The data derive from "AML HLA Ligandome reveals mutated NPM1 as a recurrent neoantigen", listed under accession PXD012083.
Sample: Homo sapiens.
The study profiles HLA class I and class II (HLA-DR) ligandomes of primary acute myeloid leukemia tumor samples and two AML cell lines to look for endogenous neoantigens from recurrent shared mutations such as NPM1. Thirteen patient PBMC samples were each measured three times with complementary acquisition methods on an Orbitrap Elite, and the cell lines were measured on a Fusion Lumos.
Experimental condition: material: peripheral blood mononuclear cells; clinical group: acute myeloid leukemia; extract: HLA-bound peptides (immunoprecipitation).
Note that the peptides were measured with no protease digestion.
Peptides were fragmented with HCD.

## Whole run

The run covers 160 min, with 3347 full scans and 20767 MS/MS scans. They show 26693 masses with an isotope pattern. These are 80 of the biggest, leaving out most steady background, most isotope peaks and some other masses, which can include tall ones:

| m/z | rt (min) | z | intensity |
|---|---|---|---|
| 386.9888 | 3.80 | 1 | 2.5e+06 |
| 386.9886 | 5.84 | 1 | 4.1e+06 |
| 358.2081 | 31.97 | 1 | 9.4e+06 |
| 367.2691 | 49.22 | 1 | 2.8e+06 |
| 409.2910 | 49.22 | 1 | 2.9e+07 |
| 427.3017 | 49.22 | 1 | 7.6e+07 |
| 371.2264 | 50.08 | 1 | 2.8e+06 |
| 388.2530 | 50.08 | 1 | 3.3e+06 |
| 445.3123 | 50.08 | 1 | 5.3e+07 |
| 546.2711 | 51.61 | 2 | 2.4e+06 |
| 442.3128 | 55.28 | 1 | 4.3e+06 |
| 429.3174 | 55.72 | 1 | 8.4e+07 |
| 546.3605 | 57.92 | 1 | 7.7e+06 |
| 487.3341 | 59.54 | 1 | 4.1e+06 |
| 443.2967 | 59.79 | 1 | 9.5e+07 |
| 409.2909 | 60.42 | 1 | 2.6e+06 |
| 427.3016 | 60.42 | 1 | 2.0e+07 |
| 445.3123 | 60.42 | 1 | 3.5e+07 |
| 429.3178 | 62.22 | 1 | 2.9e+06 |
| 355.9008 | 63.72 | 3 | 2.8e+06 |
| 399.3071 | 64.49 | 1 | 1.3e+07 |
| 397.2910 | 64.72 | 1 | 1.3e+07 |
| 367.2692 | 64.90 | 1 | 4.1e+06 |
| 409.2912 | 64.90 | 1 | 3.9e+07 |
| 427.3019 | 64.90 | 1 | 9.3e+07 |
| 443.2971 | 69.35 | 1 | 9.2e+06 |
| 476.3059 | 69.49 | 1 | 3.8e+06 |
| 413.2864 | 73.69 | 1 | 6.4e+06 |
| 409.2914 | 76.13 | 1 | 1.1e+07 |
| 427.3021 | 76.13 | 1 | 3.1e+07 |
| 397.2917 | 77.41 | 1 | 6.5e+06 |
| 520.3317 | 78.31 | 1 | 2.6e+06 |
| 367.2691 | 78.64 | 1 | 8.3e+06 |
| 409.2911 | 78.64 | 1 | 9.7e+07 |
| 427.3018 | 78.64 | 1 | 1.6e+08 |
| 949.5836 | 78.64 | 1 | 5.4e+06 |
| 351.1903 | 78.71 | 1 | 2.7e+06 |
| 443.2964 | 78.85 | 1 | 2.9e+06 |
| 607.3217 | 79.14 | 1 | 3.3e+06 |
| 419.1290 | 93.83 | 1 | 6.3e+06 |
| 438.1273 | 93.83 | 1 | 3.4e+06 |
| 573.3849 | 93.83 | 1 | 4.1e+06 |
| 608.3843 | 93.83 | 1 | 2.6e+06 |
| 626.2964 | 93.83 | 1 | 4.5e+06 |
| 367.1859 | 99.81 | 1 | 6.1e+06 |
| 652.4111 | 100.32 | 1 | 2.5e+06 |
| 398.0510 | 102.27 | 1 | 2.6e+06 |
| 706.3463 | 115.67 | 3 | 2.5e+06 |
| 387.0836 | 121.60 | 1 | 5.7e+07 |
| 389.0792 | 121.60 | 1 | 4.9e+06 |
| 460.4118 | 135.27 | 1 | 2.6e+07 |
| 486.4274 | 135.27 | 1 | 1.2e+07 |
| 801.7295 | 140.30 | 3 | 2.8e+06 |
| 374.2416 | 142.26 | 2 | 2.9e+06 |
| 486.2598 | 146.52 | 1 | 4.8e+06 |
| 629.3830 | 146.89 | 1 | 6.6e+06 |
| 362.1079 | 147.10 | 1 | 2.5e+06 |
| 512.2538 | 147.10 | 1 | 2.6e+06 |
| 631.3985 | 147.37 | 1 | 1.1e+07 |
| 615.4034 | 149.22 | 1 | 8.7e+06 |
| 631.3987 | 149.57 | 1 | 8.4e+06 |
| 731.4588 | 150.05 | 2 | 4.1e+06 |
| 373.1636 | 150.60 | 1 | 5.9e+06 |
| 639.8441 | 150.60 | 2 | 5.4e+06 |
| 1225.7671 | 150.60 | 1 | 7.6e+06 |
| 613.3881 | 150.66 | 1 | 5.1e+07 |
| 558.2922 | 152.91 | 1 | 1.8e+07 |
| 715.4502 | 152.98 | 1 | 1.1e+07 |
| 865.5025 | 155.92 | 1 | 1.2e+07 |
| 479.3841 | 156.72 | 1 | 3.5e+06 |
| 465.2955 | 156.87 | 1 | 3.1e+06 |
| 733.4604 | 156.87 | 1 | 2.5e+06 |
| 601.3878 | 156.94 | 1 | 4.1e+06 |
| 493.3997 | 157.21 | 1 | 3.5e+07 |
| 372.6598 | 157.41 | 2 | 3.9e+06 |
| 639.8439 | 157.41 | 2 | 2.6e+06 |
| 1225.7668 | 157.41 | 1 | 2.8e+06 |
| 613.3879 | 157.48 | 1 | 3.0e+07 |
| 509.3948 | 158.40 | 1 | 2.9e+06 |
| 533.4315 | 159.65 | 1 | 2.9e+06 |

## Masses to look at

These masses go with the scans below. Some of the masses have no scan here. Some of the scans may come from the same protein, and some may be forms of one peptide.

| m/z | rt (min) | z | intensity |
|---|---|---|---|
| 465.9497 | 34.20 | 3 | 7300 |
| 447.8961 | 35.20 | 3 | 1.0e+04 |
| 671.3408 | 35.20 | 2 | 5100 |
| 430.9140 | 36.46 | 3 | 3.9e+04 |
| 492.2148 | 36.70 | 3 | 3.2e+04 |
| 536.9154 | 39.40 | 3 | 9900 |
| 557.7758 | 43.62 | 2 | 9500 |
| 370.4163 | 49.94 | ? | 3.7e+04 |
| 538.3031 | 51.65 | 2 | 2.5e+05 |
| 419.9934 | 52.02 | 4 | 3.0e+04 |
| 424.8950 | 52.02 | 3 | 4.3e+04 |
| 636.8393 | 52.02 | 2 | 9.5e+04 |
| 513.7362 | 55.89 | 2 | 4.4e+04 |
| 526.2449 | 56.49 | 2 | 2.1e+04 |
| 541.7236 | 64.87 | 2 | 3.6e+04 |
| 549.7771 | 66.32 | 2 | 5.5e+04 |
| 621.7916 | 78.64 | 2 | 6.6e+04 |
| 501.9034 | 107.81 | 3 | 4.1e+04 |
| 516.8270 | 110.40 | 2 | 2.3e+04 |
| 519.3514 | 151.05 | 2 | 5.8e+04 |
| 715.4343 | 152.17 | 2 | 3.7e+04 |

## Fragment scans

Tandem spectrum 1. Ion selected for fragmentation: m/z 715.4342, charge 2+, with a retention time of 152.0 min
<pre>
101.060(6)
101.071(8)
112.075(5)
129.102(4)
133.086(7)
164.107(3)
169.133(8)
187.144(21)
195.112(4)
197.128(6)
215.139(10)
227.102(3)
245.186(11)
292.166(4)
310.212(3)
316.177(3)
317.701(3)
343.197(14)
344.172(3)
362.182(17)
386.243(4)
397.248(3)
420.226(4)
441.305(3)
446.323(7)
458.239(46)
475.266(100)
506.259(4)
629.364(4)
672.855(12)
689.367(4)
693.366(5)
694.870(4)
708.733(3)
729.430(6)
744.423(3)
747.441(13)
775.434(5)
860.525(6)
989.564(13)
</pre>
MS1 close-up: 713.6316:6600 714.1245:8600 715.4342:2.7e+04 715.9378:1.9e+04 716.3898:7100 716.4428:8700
Peak annotations: y2 (245.186); y4 (441.305); b2 (215.139); b3 (343.197); b4 (506.259); b6 (747.441); b7 (860.525); b8 (989.564); b2-H2O (197.128); b6-H2O (729.430); a2 (187.144); PVL internal (310.212); QYK internal (420.226); imm. Q (101.071)
Candidate: TLQYKLLEPVLL (99%)

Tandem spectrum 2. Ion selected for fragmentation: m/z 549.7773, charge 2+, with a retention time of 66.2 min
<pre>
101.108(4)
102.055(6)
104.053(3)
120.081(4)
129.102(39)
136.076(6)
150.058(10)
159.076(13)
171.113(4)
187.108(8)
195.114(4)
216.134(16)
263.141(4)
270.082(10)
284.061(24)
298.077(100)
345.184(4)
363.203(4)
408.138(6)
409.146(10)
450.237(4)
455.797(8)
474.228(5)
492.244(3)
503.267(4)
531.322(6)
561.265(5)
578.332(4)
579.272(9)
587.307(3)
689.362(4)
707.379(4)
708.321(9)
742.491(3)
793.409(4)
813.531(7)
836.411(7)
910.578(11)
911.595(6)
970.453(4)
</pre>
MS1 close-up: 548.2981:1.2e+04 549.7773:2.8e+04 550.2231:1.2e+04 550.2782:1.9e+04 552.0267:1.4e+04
Peak annotations: y1 (150.058); y2 (263.141); y8 (970.453); b2 (216.134); b3 (363.203); b4 (450.237); b5 (578.332); b6 (707.379); b7 (836.411); b6-H2O (689.362); b6-H2O++ (345.184); a1 (101.108); imm. E (102.055); imm. M (104.053); imm. F (120.081)
Candidate: KSFSKEELM (99%)

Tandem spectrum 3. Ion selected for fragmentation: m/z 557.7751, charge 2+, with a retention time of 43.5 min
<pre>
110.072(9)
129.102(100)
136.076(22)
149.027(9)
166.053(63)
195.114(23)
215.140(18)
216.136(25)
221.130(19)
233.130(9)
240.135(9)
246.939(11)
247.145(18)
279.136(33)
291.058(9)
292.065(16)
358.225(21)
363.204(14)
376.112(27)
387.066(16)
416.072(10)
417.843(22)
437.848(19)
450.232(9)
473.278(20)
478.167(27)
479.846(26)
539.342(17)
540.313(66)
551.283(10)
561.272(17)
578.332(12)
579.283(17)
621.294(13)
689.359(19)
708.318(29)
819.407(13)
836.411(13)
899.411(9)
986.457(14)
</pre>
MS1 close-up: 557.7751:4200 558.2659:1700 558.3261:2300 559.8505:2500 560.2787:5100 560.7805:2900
Compared with scan 2, the neutral mass is about 16.00 Da heavier. Shared peaks include scan 2's b2, b3, b4, b5 and b7. Shifted by that mass: that scan's y1 to 166.053, y2 to 279.136, y8 to 986.457.
Peak annotations: y1 (166.053); y2 (279.136); y7 (899.411); y8 (986.457); b2 (216.136); b3 (363.204); b4 (450.232); b5 (578.332); b7 (836.411); y2-CH4SO (215.140); b6-H2O (689.359)
Candidate: KSFSKEELM[Oxidation] (99%)

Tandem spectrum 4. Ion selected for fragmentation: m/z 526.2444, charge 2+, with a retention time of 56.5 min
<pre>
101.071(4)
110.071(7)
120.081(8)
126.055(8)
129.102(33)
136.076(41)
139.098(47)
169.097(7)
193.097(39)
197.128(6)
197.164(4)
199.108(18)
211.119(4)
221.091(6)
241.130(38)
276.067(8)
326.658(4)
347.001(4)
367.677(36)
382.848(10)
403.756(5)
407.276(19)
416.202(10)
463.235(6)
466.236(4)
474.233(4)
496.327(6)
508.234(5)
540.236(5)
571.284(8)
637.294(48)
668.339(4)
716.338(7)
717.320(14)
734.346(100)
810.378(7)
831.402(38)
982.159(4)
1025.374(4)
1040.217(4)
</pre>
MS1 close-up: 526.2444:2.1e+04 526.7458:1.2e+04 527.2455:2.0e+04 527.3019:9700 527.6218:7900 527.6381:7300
Peak annotations: y4 (540.236); y5 (637.294); y6 (734.346); y6++ (367.677); y7 (831.402); y7++ (416.202); b2 (221.091); b6 (668.339); y6-H2O (716.338); y6-NH3 (717.320); a2 (193.097); PPRD internal (466.236); imm. Y (136.076)
Candidate: GYPPPRDSY (99%)

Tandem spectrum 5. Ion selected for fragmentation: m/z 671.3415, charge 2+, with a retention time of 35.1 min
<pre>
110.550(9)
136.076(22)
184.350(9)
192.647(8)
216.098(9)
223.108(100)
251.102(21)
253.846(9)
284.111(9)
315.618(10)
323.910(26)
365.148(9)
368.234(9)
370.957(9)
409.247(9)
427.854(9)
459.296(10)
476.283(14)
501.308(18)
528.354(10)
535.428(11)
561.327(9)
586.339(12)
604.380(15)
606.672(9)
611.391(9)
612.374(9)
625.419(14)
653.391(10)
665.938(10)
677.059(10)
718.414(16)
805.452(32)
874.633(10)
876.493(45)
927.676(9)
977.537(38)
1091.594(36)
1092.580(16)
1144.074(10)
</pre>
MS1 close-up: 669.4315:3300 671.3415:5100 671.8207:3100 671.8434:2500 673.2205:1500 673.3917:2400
Peak annotations: y4 (476.283); y5 (604.380); y6 (718.414); y7 (805.452); y8 (876.493); y9 (977.537); y10 (1091.594); b2 (251.102); b3 (365.148); a2 (223.108); NT internal (216.098); imm. Y (136.076)
Candidate: SYNTASNKTRLS (99%)

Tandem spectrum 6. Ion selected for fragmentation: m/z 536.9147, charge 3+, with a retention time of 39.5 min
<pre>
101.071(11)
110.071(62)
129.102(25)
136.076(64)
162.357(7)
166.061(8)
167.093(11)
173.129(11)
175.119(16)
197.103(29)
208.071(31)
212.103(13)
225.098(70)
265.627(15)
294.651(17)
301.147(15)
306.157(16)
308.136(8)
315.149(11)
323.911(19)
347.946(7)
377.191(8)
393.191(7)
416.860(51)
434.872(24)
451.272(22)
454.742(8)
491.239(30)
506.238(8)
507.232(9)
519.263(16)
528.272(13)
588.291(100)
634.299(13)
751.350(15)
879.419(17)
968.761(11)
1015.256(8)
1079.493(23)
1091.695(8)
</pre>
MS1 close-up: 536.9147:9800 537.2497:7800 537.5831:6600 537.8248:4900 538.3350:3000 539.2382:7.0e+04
Peak annotations: y1 (175.119); y3 (377.191); y5 (491.239); y6 (588.291); y6++ (294.651); y7 (751.350); y8 (879.419); y10 (1079.493); b2 (225.098); b4 (393.191); b5++ (265.627); b6++ (301.147); a2 (197.103); PGG internal (212.103); HPA internal (306.157); PAHAE internal (506.238); PAHAEQ internal (634.299); imm. Q (101.071); imm. H (110.071); imm. Y (136.076)
Candidate: SHPAHAEQYPGGMAR (99%)

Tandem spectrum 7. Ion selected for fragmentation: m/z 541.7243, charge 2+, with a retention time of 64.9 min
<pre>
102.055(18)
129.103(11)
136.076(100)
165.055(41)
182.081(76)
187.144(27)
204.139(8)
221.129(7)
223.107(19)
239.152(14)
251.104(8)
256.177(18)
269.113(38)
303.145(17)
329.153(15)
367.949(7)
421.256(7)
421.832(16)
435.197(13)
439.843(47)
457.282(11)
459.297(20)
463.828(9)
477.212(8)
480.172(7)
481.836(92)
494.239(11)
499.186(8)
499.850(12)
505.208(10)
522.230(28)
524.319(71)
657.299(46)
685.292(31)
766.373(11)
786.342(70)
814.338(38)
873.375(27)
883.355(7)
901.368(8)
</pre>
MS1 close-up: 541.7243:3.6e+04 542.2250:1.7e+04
Peak annotations: y1 (182.081); y2 (269.113); b3 (435.197); b4 (522.230); b5 (685.292); b6 (814.338); b7 (901.368); y2-H2O (251.104); b2-NH3 (303.145); b4-NH3 (505.208); b7-H2O (883.355); a4 (494.239); a5 (657.299); a6 (786.342); a7 (873.375); imm. E (102.055); imm. Y (136.076)
Candidate: YRDSYESY (99%)

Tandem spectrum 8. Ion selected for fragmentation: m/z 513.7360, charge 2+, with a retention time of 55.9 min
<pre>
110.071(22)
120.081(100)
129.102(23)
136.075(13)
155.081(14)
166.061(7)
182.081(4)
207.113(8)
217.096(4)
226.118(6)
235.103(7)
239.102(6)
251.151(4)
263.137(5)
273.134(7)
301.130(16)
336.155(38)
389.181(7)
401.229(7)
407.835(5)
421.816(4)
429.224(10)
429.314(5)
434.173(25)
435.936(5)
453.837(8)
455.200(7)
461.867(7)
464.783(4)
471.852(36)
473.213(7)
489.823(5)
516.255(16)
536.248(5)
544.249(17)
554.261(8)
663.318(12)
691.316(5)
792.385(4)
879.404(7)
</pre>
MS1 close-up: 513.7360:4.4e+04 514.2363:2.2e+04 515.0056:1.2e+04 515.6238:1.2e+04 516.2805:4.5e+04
Peak annotations: y1 (182.081); y2 (239.102); y3 (336.155); y4 (473.213); y7 (879.404); b4 (554.261); b5 (691.316); y4-H2O (455.200); b4-H2O (536.248); PG internal (155.081); YH-CO internal (273.134); YH internal (301.130); KYH internal (429.224); DKYH internal (544.249); imm. H (110.071); imm. F (120.081); imm. Y (136.075)
Candidate: FDKYHPGY (99%)

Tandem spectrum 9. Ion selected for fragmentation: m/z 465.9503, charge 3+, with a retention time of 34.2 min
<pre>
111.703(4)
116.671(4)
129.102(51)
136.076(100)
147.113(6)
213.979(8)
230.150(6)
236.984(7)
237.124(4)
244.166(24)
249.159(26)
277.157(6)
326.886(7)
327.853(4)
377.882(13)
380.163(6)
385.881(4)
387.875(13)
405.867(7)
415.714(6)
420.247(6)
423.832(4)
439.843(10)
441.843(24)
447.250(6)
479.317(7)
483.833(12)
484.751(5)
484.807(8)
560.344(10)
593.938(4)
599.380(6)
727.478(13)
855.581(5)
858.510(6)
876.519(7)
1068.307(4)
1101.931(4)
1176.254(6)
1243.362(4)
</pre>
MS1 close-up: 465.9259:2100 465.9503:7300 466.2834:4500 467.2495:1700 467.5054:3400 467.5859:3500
Peak annotations: y1 (147.113); y2 (244.166); y6 (599.380); y7 (727.478); y8 (855.581); y10++ (560.344); b2 (277.157); y1-H2O (129.102); a2 (249.159); TK internal (230.150); imm. Y (136.076)
Candidate: YLYTKKVGKAPK (99%)

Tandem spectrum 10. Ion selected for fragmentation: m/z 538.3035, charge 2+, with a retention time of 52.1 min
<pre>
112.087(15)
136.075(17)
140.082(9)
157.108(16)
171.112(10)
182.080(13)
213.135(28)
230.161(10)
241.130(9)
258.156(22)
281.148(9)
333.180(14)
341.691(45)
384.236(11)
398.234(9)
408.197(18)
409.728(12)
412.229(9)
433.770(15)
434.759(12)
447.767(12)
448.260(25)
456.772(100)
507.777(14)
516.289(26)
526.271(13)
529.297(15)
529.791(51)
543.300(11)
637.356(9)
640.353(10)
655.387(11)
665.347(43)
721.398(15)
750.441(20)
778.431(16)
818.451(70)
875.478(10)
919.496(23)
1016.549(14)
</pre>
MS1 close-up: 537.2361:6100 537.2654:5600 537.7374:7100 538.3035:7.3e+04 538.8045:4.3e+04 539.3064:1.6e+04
Peak annotations: y1 (182.080); y2 (281.148); y6 (721.398); y7 (818.451); y7++ (409.728); y8 (919.496); b2 (258.156); b4 (412.229); b5 (526.271); b6++ (341.691); b7++ (398.234); b8++ (447.767); b2-NH3 (241.130); b6-NH3 (665.347); b6-NH3++ (333.180); b7-NH3 (778.431); a2 (230.161); a4 (384.236); precursor-H2O++ (529.297); precursor-NH3++ (529.791); imm. R-NH3 (112.087); imm. Y (136.075)
Candidate: RTPGNRIVY (99%)

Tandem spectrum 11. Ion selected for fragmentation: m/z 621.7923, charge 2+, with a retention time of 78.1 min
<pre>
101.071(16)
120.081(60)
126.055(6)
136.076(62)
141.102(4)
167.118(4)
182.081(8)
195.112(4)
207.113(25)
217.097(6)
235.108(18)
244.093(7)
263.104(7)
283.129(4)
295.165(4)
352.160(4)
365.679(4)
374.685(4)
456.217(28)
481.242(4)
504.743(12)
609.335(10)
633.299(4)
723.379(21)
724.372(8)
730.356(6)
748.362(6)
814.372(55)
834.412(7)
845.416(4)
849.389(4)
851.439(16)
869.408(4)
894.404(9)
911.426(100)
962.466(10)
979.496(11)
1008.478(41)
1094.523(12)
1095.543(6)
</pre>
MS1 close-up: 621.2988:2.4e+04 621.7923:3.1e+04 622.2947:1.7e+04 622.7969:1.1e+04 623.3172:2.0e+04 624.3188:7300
Peak annotations: y1 (182.081); y2 (283.129); y6 (814.372); y7 (911.426); y7++ (456.217); y8 (1008.478); y8++ (504.743); b2 (235.108); y7-NH3 (894.404); b2-H2O (217.097); a2 (207.113); PP-CO internal (167.118); PP internal (195.112); PRDYT internal (633.299); PPRDYT internal (730.356); imm. Y (136.076)
Candidate: YAPPPRDYTY (99%)
Probable second peptide in the scan: FDQQNGRTYL/2 at m/z 621.30, with b2 (263.104); y2 (295.165); y5 (609.335); y6 (723.379); y7 (851.439); y8 (979.496); y9 (1094.523)

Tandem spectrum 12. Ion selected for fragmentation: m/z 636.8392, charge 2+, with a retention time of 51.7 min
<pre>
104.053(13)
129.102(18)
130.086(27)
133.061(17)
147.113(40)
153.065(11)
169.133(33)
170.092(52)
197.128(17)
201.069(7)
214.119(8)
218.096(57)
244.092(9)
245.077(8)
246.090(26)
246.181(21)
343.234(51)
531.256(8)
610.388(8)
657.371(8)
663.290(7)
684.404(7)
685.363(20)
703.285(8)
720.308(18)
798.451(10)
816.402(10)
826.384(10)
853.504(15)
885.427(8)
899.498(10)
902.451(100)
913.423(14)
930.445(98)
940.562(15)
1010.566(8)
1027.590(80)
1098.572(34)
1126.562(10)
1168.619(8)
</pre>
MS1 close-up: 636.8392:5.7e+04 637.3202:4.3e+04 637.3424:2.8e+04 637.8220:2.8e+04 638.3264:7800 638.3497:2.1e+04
Peak annotations: y1 (147.113); y2 (246.181); y3 (343.234); y6 (610.388); y9 (940.562); y10 (1027.590); b2 (246.090); b6 (663.290); b7 (720.308); b9 (930.445); b11 (1126.562); y1-H2O (129.102); y1-NH3 (130.086); y10-NH3 (1010.566); b7-NH3 (703.285); b9-NH3 (913.423); a2 (218.096); a9 (902.451); a11 (1098.572); PV-CO internal (169.133); PV internal (197.128); imm. M (104.053)
Candidate: NMSSSRGPLPVK (99%)

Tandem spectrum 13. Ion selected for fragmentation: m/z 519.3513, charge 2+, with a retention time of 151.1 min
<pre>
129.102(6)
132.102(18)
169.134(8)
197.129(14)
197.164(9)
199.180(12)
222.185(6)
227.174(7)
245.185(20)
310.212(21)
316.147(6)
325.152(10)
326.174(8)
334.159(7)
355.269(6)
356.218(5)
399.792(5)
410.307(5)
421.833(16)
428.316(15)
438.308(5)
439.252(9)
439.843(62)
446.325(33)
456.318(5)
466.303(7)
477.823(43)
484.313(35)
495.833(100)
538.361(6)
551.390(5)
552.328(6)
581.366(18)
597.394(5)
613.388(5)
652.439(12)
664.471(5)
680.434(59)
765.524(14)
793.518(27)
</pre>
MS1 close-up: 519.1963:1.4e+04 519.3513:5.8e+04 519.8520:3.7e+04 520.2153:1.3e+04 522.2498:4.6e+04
Peak annotations: y1 (132.102); y2 (245.185); b3 (355.269); b4 (484.313); b5 (581.366); b6 (680.434); b7 (793.518); y2-H2O (227.174); b4-H2O (466.303); a4 (456.318); a6 (652.439); a7 (765.524); PVL internal (310.212); LLE internal (356.218); LEPV internal (439.252)
Candidate: KLLEPVLLL (99%)

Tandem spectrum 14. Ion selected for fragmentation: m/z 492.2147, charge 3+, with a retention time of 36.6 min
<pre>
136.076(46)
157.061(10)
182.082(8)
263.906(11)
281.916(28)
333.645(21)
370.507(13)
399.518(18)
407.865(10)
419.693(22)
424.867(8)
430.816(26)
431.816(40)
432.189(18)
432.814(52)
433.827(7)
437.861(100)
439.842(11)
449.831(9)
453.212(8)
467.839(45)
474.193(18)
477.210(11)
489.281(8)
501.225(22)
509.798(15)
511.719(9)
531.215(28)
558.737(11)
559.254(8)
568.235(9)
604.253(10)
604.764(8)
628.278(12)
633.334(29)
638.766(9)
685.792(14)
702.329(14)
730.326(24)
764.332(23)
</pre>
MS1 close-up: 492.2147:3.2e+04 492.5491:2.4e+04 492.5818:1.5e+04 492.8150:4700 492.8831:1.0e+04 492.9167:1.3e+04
Peak annotations: y1 (182.082); y3 (453.212); y4 (568.235); y8++ (501.225); y9++ (558.737); b4 (474.193); b5 (531.215); b9++ (511.719); y6-NH3 (764.332); y10-NH3++ (628.278); y11-NH3++ (685.792); b11-NH3++ (638.766); imm. Y (136.076)
Candidate: SDRDGYGRDRDY (99%)

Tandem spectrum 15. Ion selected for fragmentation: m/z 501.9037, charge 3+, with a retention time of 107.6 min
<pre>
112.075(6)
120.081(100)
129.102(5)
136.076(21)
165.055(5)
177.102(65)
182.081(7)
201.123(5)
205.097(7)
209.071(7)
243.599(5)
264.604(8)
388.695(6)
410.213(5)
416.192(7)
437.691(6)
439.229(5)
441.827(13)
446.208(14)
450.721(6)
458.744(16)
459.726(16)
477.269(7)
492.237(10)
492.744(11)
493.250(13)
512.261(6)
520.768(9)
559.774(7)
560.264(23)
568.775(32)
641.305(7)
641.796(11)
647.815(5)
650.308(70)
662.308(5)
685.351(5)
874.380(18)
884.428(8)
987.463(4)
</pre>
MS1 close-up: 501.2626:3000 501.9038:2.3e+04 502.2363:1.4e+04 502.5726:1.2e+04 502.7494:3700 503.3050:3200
Peak annotations: y1 (182.081); y7 (884.428); y8++ (520.768); y11++ (650.308); b2 (205.097); y11-H2O++ (641.305); y11-NH3++ (641.796); a2 (177.102); GSDR internal (416.192); imm. F (120.081); imm. Y (136.076)
Candidate: GFGSDRFGRDLNY (90%)

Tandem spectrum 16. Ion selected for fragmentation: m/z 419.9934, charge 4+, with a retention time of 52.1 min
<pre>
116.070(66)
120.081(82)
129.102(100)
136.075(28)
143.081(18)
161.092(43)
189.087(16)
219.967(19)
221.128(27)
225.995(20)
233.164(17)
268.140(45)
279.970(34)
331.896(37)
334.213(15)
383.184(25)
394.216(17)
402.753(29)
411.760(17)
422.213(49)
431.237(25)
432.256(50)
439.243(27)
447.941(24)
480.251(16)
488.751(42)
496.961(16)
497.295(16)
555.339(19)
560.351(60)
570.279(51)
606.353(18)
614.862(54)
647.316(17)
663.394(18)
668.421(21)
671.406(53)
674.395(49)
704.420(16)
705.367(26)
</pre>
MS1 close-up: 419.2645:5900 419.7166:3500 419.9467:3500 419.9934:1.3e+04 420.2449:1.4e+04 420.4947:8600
Peak annotations: y4 (432.256); y5 (560.351); y6 (674.395); y12++ (614.862); y13++ (671.406); y13+++ (447.941); y14+++ (496.961); b2 (189.087); y12-NH3++ (606.353); a2 (161.092); imm. F (120.081); y14+++ isotope (497.295)
Candidate: STFIGRAAAKNKGRIS (90%)

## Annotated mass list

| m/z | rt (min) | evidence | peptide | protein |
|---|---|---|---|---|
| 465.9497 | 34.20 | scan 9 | YLYTKKVGKAPK | RPL34 |
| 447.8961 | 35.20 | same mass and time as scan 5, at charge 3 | SYNTASNKTRLS | RPL34 |
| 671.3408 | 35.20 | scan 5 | SYNTASNKTRLS | RPL34 |
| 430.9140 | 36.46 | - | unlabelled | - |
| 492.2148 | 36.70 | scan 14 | SDRDGYGRDRDY | RBMX |
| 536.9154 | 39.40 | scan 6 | SHPAHAEQYPGGMAR | FOXC1 |
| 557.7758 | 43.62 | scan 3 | KSFSKEELM[Oxidation] | NOP56 |
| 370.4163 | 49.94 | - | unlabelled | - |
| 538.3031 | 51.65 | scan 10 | RTPGNRIVY | RPL34 |
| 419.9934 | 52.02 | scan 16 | STFIGRAAAKNKGRIS | NOP56 |
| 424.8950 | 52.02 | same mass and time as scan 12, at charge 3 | NMSSSRGPLPVK | RBMX (or a close relative) |
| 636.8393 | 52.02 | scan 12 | NMSSSRGPLPVK | RBMX (or a close relative) |
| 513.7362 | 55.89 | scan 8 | FDKYHPGY | RPL27A |
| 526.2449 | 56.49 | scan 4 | GYPPPRDSY | RBMX |
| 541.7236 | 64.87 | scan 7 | YRDSYESY | RBMX (or a close relative) |
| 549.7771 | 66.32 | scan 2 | KSFSKEELM | NOP56 |
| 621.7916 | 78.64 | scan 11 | YAPPPRDYTY | RBMX (or a close relative) |
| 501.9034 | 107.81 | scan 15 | GFGSDRFGRDLNY | HNRNPH1 (or a close relative) |
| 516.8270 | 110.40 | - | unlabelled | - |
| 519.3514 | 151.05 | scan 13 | KLLEPVLLL | RPS16 |
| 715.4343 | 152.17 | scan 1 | TLQYKLLEPVLL | RPS16 |

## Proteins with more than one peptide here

- Scans 1 and 13: 2 peptides of Small ribosomal subunit protein uS9 (RPS16, P62249). These scans cover residues 46-58 of its 146 residues.
- Scans 2, 3 and 16: 2 peptides of Nucleolar protein 56 (NOP56, O00567). These scans cover residues 354-369 and 510-518 of its 594 residues.
- Scans 4, 7, 11, 12 and 14: 5 peptides of RNA-binding motif protein, X chromosome (RBMX, P38159). These scans cover residues 139-150, 234-243, 261-272, 281-288 and 356-364 of its 391 residues. 3 of the peptides could also come from a close relative.
- Scans 5, 9 and 10: 3 peptides of Large ribosomal subunit protein eL34 (RPL34, P49207). These scans cover residues 12-43 of its 117 residues.